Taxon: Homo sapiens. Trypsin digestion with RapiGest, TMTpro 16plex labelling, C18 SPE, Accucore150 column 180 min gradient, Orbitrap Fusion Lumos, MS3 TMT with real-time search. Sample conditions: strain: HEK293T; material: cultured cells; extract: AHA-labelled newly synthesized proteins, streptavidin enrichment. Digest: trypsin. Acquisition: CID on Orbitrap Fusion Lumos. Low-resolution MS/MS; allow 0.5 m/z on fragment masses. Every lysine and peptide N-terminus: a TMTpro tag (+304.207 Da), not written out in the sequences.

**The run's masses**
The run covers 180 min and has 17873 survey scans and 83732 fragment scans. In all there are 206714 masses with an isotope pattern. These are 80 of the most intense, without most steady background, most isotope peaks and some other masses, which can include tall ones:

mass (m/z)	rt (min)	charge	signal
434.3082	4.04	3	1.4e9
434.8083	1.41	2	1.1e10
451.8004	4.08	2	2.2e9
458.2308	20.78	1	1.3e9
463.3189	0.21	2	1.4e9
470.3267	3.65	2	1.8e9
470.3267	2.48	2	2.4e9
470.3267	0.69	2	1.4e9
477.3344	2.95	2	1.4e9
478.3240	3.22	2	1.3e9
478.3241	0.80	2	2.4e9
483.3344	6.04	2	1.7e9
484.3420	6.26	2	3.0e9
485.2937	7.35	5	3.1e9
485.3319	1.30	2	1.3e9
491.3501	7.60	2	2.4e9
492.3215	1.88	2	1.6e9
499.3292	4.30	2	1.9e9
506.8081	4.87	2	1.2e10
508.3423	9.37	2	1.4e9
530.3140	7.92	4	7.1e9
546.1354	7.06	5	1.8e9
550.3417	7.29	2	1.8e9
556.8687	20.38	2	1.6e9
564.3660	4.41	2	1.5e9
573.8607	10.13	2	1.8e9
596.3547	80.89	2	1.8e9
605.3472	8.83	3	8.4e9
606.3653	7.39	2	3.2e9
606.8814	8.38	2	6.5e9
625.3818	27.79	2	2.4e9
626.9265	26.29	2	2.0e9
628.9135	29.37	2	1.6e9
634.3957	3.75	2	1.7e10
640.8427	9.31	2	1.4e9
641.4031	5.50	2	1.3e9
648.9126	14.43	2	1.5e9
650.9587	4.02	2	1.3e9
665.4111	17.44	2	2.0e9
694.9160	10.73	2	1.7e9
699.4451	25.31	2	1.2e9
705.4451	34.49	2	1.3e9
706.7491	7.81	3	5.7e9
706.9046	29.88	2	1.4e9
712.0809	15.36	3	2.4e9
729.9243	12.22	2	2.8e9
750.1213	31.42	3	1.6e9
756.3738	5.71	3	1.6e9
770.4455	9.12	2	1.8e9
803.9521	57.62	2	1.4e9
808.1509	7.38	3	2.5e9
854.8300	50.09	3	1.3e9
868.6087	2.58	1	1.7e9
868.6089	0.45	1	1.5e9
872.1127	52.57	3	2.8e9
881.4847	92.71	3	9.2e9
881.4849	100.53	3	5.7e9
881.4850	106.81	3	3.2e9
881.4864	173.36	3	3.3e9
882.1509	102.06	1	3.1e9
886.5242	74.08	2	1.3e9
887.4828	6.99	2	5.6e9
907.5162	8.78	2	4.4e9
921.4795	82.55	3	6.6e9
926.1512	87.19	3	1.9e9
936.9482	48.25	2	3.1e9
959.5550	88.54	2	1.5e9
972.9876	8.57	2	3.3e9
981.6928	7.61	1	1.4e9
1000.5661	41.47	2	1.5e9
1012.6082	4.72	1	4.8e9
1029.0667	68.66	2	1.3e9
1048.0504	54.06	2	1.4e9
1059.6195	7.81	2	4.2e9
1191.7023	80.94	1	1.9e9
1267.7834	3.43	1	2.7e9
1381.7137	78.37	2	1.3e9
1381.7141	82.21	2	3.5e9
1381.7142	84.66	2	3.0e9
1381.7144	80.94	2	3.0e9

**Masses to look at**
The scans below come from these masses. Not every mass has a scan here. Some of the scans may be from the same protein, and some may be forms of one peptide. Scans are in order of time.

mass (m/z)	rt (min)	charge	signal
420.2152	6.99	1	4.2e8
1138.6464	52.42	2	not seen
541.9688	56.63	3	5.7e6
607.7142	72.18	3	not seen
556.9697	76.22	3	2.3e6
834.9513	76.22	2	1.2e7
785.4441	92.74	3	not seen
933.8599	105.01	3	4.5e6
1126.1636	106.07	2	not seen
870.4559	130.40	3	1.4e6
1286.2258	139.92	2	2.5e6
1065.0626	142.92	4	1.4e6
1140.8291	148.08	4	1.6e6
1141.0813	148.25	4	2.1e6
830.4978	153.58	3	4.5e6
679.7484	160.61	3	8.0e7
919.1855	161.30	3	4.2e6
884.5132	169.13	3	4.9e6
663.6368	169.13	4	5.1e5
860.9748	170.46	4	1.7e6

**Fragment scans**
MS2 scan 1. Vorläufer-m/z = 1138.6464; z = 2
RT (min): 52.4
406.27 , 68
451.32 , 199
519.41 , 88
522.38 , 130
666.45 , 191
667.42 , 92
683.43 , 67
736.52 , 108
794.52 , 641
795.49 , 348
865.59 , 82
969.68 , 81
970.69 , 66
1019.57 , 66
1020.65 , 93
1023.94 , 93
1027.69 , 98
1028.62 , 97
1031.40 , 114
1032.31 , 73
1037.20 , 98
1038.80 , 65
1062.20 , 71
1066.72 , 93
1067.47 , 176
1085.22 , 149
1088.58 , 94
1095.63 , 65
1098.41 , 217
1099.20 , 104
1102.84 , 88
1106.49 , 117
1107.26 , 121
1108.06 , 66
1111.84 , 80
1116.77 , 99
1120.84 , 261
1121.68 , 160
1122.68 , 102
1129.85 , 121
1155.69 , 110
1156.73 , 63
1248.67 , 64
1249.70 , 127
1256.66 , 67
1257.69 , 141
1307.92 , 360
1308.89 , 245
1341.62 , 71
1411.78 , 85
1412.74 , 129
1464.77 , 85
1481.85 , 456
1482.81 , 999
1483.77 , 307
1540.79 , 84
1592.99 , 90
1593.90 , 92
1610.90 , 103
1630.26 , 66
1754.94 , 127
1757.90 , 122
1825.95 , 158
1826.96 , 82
Peptide: TLFQPQTGAYQ[+0.9840]TLAK
Conf.: favoured, 80%
Other candidates: TLFQPQ[+0.9840]TGAYQTLAK - outside chance, 10%; TLFQ[+0.9840]PQTGAYQTLAK - outside chance, 5%
Source protein: Protein transport protein Sec24C (SEC24C, P53992)
Annotation (best match): 451.32 is y1 | 522.38 is y2 | 736.52 is y4 | 865.59 is y5 | 1028.62 is y6 | 1257.69 is y9 | 1482.81 is y11 | 1610.90 is y12 | 1757.90 is y13 | 406.27 is b1 | 519.41 is b2 | 666.45 is b3 | 794.52 is b4 | 1019.57 is b6 | 1248.67 is b9 | 1411.78 is b10 | 1540.79 is b11 | 1754.94 is b13 | 1825.95 is b14 | 1464.77 is y11-H2O | 1129.85 is precursor-H2O 2+ | 667.42 is b3 M+1 | 795.49 is b4 M+1 | 1483.77 is y11 M+1 | 1826.96 is b14 M+1

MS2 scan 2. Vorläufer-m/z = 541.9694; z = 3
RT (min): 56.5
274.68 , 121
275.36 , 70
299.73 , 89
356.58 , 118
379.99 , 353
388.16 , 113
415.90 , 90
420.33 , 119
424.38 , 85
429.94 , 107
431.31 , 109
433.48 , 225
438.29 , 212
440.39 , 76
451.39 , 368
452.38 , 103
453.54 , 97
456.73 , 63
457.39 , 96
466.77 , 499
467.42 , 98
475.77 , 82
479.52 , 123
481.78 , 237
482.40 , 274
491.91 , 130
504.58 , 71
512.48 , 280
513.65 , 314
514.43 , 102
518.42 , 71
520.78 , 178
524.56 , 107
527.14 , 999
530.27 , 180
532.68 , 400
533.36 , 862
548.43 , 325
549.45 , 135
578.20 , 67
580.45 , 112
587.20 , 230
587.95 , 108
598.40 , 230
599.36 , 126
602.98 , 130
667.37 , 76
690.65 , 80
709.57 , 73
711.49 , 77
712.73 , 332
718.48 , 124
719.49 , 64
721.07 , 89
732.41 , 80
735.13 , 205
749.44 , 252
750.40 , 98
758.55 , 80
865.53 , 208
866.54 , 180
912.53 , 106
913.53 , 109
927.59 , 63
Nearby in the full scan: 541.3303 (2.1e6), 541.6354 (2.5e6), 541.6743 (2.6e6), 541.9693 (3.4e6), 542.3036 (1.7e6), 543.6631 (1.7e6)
Peptide: none found

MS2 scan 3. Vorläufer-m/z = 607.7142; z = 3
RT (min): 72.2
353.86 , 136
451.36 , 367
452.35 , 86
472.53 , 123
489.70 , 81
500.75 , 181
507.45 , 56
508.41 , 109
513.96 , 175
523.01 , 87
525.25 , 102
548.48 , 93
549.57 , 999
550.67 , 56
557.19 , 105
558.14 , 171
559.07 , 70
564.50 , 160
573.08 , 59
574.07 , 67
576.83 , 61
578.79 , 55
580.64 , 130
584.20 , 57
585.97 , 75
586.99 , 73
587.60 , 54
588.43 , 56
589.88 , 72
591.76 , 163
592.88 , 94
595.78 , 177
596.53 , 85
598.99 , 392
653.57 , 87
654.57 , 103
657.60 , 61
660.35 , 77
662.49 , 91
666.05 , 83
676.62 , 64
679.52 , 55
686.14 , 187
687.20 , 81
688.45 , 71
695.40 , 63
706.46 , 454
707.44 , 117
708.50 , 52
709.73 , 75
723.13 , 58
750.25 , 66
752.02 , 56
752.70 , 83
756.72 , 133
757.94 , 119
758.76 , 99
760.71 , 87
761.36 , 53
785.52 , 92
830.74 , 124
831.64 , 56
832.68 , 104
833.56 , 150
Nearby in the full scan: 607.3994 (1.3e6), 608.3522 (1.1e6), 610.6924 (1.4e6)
Peptide: AIEVLLTAPTGK
Conf.: secure, 98%
Source protein: DNA helicase B (HELB, Q8NG08)
Annotation: 451.36 is y1 | 508.41 is y2 | 706.46 is y4 | 830.74 is b5 | 472.53 is b6 2+ | 523.01 is b7 2+ | 686.14 is b11 2+ | 688.45 is y4-H2O | 549.57 is b8-H2O 2+ | 452.35 is y1 M+1 | 707.44 is y4 M+1 | 831.64 is b5 M+1

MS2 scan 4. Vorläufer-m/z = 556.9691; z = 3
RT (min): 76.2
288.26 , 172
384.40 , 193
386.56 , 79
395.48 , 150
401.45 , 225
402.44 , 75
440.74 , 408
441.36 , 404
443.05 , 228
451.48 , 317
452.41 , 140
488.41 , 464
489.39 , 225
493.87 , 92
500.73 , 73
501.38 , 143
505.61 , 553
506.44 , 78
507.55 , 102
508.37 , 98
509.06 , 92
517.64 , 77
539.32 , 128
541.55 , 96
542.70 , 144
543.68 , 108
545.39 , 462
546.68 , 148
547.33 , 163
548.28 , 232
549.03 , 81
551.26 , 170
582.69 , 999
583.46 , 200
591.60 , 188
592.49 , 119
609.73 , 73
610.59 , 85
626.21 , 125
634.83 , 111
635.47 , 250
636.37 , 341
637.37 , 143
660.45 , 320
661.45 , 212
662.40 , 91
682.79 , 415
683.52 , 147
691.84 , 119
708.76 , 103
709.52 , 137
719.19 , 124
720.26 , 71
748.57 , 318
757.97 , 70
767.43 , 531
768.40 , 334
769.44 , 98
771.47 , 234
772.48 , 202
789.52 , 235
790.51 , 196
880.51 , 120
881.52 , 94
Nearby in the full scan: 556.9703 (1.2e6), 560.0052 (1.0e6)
Peptide: MAEMLETASILR
Conf.: secure, 99%
Source protein: DNA mismatch repair protein Msh2 (MSH2, P43246)
Annotation: 288.26 is y2 | 401.45 is y3 | 488.41 is y4 | 660.45 is y6 | 789.52 is y7 | 395.48 is y7 2+ | 517.64 is y9 2+ | 636.37 is b3 | 767.43 is b4 | 880.51 is b5 | 505.61 is b6 2+ | 591.60 is b8 2+ | 634.83 is b9 2+ | 551.26 is precursor-H2O 3+ | 402.44 is y3 M+1 | 637.37 is b3 M+1 | 768.40 is b4 M+1

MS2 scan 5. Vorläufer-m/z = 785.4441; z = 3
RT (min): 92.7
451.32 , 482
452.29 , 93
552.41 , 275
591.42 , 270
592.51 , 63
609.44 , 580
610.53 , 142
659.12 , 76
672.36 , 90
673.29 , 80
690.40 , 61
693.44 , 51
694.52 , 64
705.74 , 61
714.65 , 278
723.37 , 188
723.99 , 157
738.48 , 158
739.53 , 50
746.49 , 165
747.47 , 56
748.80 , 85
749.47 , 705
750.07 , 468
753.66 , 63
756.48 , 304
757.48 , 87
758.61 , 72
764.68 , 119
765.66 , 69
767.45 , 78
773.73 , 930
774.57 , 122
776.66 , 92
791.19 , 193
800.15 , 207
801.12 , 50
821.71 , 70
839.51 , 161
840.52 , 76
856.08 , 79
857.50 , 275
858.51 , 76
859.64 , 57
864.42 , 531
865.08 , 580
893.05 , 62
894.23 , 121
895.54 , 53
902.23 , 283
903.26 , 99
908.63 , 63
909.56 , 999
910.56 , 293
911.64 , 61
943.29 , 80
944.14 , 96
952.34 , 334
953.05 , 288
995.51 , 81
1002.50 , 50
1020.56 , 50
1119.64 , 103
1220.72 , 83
Peptide: TINLYPLTNYTFGTK
Conf.: secure, 99%
Source protein: Cleavage and polyadenylation specificity factor subunit 5 (NUDT21, O43809)
Annotation: 451.32 is y1 | 552.41 is y2 | 609.44 is y3 | 756.48 is y4 | 857.50 is y5 | 1020.56 is y6 | 723.37 is y10 2+ | 746.49 is b4 | 909.56 is b5 | 1119.64 is b7 | 1220.72 is b8 | 749.47 is b10 2+ | 800.15 is b11 2+ | 902.23 is b13 2+ | 952.34 is b14 2+ | 591.42 is y3-H2O | 738.48 is y4-H2O | 839.51 is y5-H2O | 1002.50 is y6-H2O | 791.19 is b11-H2O 2+ | 864.42 is b12-H2O 2+ | 893.05 is b13-H2O 2+ | 452.29 is y1 M+1 | 592.51 is y3-H2O M+1 | 610.53 is y3 M+1 | 747.47 is b4 M+1 | 757.48 is y4 M+1 | 858.51 is y5 M+1 | 910.56 is b5 M+1

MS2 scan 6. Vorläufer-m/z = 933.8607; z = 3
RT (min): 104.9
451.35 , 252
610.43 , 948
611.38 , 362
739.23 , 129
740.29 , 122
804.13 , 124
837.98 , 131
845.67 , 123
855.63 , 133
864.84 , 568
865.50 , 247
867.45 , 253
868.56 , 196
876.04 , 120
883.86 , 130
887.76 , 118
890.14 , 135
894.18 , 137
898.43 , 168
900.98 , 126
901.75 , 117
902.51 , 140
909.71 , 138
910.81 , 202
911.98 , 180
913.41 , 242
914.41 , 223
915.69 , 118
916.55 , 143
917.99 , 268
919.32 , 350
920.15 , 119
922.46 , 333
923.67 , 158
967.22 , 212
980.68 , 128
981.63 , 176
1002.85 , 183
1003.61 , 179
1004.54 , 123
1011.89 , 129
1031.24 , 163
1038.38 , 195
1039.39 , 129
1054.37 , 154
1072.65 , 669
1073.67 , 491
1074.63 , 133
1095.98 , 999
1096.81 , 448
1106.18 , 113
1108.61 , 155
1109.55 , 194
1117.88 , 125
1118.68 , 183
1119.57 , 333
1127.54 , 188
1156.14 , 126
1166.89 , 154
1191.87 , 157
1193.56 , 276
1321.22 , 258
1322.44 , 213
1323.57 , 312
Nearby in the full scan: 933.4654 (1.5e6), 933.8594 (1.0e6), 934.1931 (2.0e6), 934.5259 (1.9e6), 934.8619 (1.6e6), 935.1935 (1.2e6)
Peptide: ALVNLAADPGLHETLLAADPGLPAR
Conf.: probable, 90%
Source protein: Protein HGH1 homolog (HGH1, Q9BTY7)
Annotation: 610.43 is y6 | 867.45 is y9 | 980.68 is y10 | 1323.57 is y13 | 864.84 is y17 2+ | 922.46 is y18 2+ | 1156.14 is y23 2+ | 1072.65 is b8 | 739.23 is b12 2+ | 910.81 is b15 2+ | 967.22 is b16 2+ | 1002.85 is b17 2+ | 1038.38 is b18 2+ | 1095.98 is b19 2+ | 611.38 is y6 M+1 | 1073.67 is b8 M+1

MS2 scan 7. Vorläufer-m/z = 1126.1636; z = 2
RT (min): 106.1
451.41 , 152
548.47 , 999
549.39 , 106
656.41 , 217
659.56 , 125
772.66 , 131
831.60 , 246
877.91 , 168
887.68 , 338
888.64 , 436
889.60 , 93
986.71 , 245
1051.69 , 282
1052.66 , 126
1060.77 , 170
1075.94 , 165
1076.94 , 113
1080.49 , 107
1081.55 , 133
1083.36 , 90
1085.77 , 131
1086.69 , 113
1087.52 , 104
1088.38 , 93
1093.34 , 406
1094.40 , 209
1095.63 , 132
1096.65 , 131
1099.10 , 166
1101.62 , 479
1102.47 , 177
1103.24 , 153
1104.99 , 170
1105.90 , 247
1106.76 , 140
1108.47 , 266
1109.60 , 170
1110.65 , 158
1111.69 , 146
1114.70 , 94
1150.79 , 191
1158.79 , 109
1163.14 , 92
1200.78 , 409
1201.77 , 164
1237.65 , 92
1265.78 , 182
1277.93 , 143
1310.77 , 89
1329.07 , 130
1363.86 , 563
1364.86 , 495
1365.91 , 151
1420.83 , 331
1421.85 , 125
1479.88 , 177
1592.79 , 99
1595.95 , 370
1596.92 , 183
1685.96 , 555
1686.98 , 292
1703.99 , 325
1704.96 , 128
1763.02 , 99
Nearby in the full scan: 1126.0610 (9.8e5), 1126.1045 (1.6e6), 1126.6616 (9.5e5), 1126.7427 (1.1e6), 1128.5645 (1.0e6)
Peptide: AIGLLDVDVYGPSVPK
Conf.: secure, 99%
Source protein: Iron-sulfur cluster transfer protein NUBPL (NUBPL, Q8TB37)
Annotation: 451.41 is y1 | 548.47 is y2 | 831.60 is y5 | 888.64 is y6 | 1051.69 is y7 | 1150.79 is y8 | 1265.78 is y9 | 1364.86 is y10 | 1479.88 is y11 | 1763.02 is y14 | 659.56 is b4 | 772.66 is b5 | 887.68 is b6 | 986.71 is b7 | 1101.62 is b8 | 1200.78 is b9 | 1363.86 is b10 | 1420.83 is b11 | 1703.99 is b14 | 1685.96 is b14-H2O | 549.39 is y2 M+1 | 889.60 is y6 M+1 | 1052.66 is y7 M+1 | 1102.47 is b8 M+1 | 1201.77 is b9 M+1 | 1365.91 is y10 M+1 | 1421.85 is b11 M+1 | 1686.98 is b14-H2O M+1 | 1704.96 is b14 M+1

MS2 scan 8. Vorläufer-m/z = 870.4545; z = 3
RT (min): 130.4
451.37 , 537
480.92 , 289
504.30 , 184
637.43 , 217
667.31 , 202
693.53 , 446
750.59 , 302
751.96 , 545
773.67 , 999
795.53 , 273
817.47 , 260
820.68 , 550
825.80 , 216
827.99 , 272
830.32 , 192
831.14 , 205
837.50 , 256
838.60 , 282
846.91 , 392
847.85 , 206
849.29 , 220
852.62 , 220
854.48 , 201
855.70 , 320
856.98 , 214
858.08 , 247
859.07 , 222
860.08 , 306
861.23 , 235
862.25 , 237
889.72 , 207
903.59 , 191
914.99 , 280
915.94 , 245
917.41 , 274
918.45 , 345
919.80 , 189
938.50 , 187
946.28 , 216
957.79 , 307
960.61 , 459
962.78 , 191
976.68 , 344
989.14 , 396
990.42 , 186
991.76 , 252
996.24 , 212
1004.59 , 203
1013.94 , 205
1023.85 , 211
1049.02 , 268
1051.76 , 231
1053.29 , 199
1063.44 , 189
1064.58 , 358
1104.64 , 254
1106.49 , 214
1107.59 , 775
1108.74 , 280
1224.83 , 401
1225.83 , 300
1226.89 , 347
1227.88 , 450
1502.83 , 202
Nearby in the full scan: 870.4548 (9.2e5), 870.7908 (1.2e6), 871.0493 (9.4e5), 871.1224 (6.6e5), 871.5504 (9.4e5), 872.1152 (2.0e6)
Peptide: QFLPVAFPVGNAFSYYQSNR
Conf.: probable, 90%
Source protein: Endoplasmic reticulum transmembrane helix translocase (ATP13A1, Q9HD20)
Annotation: 504.30 is y4 | 667.31 is y5 | 830.32 is y6 | 917.41 is y7 | 1064.58 is y8 | 1502.83 is y13 | 751.96 is y13 2+ | 825.80 is y14 2+ | 693.53 is b3 | 889.72 is b5 | 960.61 is b6 | 1107.59 is b7 | 773.67 is b12 2+ | 846.91 is b13 2+ | 1108.74 is b7 M+1

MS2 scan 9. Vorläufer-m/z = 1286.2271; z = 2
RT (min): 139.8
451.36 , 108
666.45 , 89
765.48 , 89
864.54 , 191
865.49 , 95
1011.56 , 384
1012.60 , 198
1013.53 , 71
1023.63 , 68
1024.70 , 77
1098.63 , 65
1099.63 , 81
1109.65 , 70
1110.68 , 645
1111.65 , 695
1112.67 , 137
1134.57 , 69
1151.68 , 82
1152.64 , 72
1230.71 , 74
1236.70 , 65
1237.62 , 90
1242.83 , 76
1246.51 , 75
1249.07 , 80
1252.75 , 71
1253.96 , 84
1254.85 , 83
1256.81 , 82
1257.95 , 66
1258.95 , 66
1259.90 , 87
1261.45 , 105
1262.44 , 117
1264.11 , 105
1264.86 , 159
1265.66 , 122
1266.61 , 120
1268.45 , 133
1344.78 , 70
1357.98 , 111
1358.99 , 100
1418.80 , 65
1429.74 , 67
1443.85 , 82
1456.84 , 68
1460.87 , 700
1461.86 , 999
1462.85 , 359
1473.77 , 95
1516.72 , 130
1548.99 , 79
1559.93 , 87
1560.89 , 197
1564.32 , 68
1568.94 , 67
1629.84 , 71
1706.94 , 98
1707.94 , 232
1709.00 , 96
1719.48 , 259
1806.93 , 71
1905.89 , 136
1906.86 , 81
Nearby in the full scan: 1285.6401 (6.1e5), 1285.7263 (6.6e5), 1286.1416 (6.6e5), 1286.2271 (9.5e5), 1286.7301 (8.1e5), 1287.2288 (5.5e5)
Peptide: ETETVFVPVIQAGMEALK as its M+1 isotope
Conf.: probable, 95%
Source protein: Protein transport protein Sec24C (SEC24C, P53992)
Annotation: 451.36 is y1 | 1023.63 is y7 | 1151.68 is y8 | 1264.86 is y9 | 1460.87 is y11 | 1559.93 is y12 | 1706.94 is y13 | 765.48 is b4 | 864.54 is b5 | 1011.56 is b6 | 1110.68 is b7 | 1806.93 is b14 | 1134.57 is y8-NH3 | 1443.85 is y11-NH3 | 865.49 is b5 M+1 | 1012.60 is b6 M+1 | 1152.64 is y8 M+1

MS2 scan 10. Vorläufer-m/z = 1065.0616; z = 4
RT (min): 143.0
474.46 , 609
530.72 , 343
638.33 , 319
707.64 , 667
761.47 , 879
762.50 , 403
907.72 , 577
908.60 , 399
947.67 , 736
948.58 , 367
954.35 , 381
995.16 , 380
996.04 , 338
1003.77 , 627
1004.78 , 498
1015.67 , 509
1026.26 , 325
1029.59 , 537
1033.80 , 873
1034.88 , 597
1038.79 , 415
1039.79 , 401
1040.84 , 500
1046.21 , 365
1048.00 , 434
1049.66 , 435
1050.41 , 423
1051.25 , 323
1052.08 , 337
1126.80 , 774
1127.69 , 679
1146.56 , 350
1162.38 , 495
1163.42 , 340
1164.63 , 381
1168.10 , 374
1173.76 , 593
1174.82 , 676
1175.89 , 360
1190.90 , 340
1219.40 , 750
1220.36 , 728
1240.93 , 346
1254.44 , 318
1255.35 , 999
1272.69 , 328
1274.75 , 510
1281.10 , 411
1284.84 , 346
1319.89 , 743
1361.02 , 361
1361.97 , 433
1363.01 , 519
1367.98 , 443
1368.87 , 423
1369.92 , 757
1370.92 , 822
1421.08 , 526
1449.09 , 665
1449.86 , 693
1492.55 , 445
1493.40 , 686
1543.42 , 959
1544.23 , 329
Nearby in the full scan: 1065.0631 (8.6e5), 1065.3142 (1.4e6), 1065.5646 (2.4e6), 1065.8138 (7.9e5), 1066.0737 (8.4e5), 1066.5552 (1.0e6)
Peptide: no confident match

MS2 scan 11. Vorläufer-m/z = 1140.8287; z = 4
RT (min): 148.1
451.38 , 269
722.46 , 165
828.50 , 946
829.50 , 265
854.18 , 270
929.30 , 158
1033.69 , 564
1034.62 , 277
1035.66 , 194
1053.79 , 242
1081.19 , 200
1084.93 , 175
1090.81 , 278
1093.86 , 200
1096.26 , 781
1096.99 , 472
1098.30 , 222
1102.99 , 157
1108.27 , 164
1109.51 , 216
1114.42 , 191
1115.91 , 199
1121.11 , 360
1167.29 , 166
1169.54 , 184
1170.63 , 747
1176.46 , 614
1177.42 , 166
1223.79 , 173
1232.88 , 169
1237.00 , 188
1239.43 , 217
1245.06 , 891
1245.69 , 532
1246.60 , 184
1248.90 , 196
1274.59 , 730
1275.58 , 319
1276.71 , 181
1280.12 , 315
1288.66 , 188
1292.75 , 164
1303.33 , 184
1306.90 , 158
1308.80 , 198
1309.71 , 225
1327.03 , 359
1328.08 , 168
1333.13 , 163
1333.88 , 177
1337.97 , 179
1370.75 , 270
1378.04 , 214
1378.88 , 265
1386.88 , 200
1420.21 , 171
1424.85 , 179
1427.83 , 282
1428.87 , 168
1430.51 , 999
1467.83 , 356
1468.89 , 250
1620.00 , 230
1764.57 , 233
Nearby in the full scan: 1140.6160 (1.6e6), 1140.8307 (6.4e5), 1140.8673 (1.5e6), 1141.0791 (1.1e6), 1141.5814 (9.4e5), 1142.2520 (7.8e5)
Peptide: FQEMIETTLDMDQVENHEFLVKPSFDPNLSELR
Conf.: probable, 90%
Source protein: DNA mismatch repair protein Msh2 (MSH2, P43246)
Annotation: 828.50 is y7 | 1274.59 is y11 | 854.18 is y12 2+ | 1033.69 is y15 2+ | 1098.30 is y16 2+ | 1223.79 is y18 2+ | 1288.66 is y19 2+ | 1337.97 is y20 2+ | 1370.75 is y32 3+ | 1378.04 is b20 2+ | 1427.83 is b21 2+ | 1096.26 is b22 3+ | 1245.06 is b26 3+ | 829.50 is y7 M+1 | 1275.58 is y11 M+1

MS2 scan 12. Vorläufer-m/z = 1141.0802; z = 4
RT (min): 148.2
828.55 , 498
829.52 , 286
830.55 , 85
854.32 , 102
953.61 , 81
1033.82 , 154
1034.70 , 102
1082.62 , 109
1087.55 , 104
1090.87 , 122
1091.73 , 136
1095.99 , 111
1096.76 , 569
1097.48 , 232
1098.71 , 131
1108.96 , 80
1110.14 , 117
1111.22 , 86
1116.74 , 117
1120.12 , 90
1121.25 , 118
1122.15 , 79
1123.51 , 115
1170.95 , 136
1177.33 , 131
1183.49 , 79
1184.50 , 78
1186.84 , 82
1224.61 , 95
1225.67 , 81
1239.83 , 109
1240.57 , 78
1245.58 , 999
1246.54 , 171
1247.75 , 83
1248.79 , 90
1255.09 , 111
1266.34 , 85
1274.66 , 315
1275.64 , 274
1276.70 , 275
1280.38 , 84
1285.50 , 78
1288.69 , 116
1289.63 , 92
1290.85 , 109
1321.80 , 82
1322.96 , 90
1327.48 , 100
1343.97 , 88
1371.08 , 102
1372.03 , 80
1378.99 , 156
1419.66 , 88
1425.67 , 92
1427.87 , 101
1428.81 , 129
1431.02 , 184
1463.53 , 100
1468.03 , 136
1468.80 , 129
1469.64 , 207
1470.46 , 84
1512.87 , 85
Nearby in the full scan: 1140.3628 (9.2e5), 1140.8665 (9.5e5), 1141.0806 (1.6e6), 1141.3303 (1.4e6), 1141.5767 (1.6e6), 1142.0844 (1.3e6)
Peptide: FQEMIETTLDMDQVENHEFLVKPSFDPNLSELR as its M+1 isotope
Conf.: uncertain, 50%
Other candidates: FQEMIETTLDMDQVEN[+0.9840]HEFLVKPSFDPNLSELR - outside chance, 20%; FQEMIETTLDMDQVENHEFLVKPSFDPN[+0.9840]LSELR - outside chance, 5%; another sequence or form - outside chance, 25%
Source protein: DNA mismatch repair protein Msh2 (MSH2, P43246), if the peptide is right
Annotation (best match): 828.55 is y7 | 1274.66 is y11 | 953.61 is b5 | 1082.62 is b6 | 1512.87 is b10 | 1321.80 is b19 2+ | 1427.87 is b21 2+ | 829.52 is y7 M+1 | 1275.64 is y11 M+1

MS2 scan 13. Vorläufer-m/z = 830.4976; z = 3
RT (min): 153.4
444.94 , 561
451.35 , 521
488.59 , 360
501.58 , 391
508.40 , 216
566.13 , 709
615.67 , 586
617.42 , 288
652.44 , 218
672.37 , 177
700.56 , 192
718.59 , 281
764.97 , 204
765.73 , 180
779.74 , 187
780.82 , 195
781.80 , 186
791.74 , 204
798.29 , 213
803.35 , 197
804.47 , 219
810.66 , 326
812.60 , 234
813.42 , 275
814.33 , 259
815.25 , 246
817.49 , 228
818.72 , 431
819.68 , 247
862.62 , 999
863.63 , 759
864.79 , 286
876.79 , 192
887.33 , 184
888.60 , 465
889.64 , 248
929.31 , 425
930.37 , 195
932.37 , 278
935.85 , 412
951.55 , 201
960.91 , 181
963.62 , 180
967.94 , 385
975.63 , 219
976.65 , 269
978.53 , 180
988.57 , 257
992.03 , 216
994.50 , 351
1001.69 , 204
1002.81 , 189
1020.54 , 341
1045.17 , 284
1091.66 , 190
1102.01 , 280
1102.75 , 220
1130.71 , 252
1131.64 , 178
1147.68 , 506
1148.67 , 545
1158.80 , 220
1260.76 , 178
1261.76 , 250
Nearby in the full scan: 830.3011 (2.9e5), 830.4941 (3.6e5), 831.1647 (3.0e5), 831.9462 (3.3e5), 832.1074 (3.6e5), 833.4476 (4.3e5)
Peptide: LAQTLGLEVLGDIPLHLNIR
Conf.: secure, 99%
Source protein: Iron-sulfur cluster transfer protein NUBPL (NUBPL, Q8TB37)
Annotation: 652.44 is y5 | 862.62 is y7 | 975.63 is y8 | 488.59 is y8 2+ | 1147.68 is y10 | 1260.76 is y11 | 617.42 is b3 | 718.59 is b4 | 888.60 is b6 | 1001.69 is b7 | 1130.71 is b8 | 1102.01 is b18 2+ | 1102.75 is a8 | 700.56 is b11 2+ or b4-H2O | 889.64 is b6 M+1 | 1131.64 is b8 M+1

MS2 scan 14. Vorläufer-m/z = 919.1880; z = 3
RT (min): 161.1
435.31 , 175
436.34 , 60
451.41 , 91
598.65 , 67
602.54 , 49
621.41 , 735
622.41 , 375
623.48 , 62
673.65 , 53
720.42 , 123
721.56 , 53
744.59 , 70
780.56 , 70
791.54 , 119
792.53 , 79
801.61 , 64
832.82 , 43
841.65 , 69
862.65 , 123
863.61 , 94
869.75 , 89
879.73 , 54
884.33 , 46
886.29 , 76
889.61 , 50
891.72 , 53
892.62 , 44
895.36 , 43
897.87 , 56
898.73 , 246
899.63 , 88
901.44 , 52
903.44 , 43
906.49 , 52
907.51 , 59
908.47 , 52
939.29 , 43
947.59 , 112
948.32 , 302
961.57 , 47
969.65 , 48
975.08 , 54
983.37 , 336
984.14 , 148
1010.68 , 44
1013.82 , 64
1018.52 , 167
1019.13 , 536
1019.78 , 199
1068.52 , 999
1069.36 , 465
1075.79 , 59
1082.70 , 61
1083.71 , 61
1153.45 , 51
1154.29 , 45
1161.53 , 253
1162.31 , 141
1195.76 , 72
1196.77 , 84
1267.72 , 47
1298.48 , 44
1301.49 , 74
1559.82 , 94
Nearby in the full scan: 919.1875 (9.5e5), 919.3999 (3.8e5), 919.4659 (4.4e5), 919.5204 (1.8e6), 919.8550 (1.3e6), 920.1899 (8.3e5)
Peptide: ALLAAGPALIANGDELVAAVWPYR
Conf.: secure, 99%
Source protein: Endoplasmic reticulum transmembrane helix translocase (ATP13A1, Q9HD20)
Annotation: 435.31 is y3 | 621.41 is y4 | 720.42 is y5 | 791.54 is y6 | 862.65 is y7 | 961.57 is y8 | 602.54 is b3 | 673.65 is b4 | 744.59 is b5 | 801.61 is b6 | 898.73 is b7 | 969.65 is b8 | 1082.70 is b9 | 1195.76 is b10 | 841.65 is b15 2+ | 947.59 is b17 2+ | 983.37 is b18 2+ | 1018.52 is b19 2+ | 1068.52 is b20 2+ | 1161.53 is b21 2+ | 436.34 is y3 M+1 | 622.41 is y4 M+1 | 721.56 is y5 M+1 | 792.53 is y6 M+1 | 899.63 is b7 M+1

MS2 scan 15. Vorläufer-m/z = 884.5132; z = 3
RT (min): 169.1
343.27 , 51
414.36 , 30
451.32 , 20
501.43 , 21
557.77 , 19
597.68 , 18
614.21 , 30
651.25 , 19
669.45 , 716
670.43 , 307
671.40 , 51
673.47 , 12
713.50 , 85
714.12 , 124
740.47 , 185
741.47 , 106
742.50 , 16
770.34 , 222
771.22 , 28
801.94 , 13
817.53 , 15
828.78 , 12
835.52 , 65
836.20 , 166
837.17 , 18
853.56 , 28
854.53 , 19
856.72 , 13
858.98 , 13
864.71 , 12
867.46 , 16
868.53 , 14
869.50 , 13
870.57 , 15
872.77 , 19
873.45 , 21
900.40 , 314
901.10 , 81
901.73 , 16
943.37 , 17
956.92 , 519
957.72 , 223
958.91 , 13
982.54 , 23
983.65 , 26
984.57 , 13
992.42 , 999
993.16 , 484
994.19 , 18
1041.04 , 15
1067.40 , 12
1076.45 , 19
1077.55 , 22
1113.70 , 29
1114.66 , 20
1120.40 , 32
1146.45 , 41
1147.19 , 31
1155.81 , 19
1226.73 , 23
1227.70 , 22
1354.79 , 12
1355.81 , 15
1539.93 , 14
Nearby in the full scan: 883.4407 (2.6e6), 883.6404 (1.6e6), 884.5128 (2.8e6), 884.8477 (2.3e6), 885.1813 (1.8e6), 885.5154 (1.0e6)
Peptide: ALLAGQAALLQALMELAPASAPAR
Conf.: secure, 99%
Source protein: Protein HGH1 homolog (HGH1, Q9BTY7)
Annotation: 343.27 is y3 | 414.36 is y4 | 501.43 is y5 | 669.45 is y7 | 740.47 is y8 | 853.56 is y9 | 982.54 is y10 | 1226.73 is y12 | 900.40 is b15 2+ | 956.92 is b16 2+ | 992.42 is b17 2+ | 1146.45 is b21-H2O 2+ | 713.50 is y14 2+ or b12 2+ | 770.34 is b13 2+ or y15 2+ | 670.43 is y7 M+1 | 741.47 is y8 M+1 | 854.53 is y9 M+1 | 1227.70 is y12 M+1

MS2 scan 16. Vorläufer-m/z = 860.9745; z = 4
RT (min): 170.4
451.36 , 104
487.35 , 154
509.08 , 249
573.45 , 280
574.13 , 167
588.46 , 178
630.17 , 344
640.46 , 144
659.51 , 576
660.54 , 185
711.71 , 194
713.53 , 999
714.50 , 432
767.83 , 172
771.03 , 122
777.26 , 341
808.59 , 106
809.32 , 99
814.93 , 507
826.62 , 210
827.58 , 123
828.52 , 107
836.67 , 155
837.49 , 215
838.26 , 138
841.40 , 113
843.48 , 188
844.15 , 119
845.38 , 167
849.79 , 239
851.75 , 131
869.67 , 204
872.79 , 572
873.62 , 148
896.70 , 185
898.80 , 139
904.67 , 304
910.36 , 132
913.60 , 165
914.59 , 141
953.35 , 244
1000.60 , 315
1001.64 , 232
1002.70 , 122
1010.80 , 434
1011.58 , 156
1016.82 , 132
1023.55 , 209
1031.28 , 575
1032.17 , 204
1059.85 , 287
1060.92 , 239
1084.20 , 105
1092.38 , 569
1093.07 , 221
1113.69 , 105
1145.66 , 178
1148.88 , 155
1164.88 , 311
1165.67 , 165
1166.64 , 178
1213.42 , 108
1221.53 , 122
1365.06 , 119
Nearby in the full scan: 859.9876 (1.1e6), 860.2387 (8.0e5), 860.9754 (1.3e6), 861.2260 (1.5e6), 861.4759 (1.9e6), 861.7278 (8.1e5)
Peptide: LVAAPLFELYDNAPGYGPIISSLPQLLSR, carrying a sodium ion in place of a proton (+21.982 Da) at an undetermined site
Conf.: uncertain, 40%
Other candidates: another sequence or form - uncertain, 60%
Source protein: Cleavage and polyadenylation specificity factor subunit 5 (NUDT21, O43809), if the peptide is right
Annotation: 713.53 is y6 | 826.62 is y7 | 913.60 is y8 | 1000.60 is y9 | 1113.69 is y10 | 849.79 is y16 2+ | 1010.80 is y19 2+ | 1092.38 is y20 2+ | 1148.88 is y21 2+ | 1213.42 is y22 2+ | 588.46 is b3 | 659.51 is b4 | 869.67 is b6 | 1016.82 is b7 | 630.17 is b9 2+ | 1031.28 is b16 2+ | 1059.85 is b17 2+ | 1164.88 is b19 2+ | 1221.53 is b20 2+ | 1365.06 is b23 2+ | 808.59 is y7-H2O | 660.54 is b4 M+1 | 714.50 is y6 M+1 | 827.58 is y7 M+1 | 1001.64 is y9 M+1

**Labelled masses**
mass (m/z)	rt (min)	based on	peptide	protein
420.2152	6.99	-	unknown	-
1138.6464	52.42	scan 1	TLFQPQTGAYQ[+0.9840]TLAK (site uncertain)	SEC24C
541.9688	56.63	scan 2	unknown	-
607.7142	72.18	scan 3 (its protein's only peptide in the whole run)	AIEVLLTAPTGK	HELB (rests on one peptide)
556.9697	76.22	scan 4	MAEMLETASILR	MSH2
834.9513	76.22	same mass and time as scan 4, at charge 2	MAEMLETASILR	MSH2
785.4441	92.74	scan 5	TINLYPLTNYTFGTK	NUDT21
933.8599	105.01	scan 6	ALVNLAADPGLHETLLAADPGLPAR	HGH1
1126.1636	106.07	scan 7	AIGLLDVDVYGPSVPK	NUBPL
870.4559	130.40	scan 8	QFLPVAFPVGNAFSYYQSNR	ATP13A1
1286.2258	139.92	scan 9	ETETVFVPVIQAGMEALK as its M+1 isotope	SEC24C
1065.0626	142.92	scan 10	unknown	-
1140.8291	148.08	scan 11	FQEMIETTLDMDQVENHEFLVKPSFDPNLSELR	MSH2
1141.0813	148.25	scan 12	FQEMIETTLDMDQVENHEFLVKPSFDPNLSELR as its M+1 isotope (uncertain)	MSH2, if the peptide is right
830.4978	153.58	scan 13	LAQTLGLEVLGDIPLHLNIR	NUBPL
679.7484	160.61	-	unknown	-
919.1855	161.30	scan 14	ALLAAGPALIANGDELVAAVWPYR	ATP13A1
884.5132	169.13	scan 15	ALLAGQAALLQALMELAPASAPAR	HGH1
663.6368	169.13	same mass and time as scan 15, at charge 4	ALLAGQAALLQALMELAPASAPAR	HGH1
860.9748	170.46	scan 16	LVAAPLFELYDNAPGYGPIISSLPQLLSR + a sodium ion in place of a proton (+21.982 Da) (site open) (only a guess)	NUDT21, if the peptide is right

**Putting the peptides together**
- Scans 1 and 9: 2 peptides of Protein transport protein Sec24C (SEC24C, P53992). These scans cover residues 614-631 and 671-685 of its 1094 residues.
- Scans 4 and 11: 2 peptides of DNA mismatch repair protein Msh2 (MSH2, P43246). These scans cover residues 450-482 and 726-737 of its 934 residues. Scan 12 may belong here too.
- Scans 6 and 15: 2 peptides of Protein HGH1 homolog (HGH1, Q9BTY7). These scans cover residues 56-79 and 84-108 of its 390 residues.
- Scans 7 and 13: 2 peptides of Iron-sulfur cluster transfer protein NUBPL (NUBPL, Q8TB37). These scans cover residues 100-115 and 262-281 of its 319 residues.
- Scans 8 and 14: 2 peptides of Endoplasmic reticulum transmembrane helix translocase (ATP13A1, Q9HD20). These scans cover residues 34-57 and 188-207 of its 1204 residues.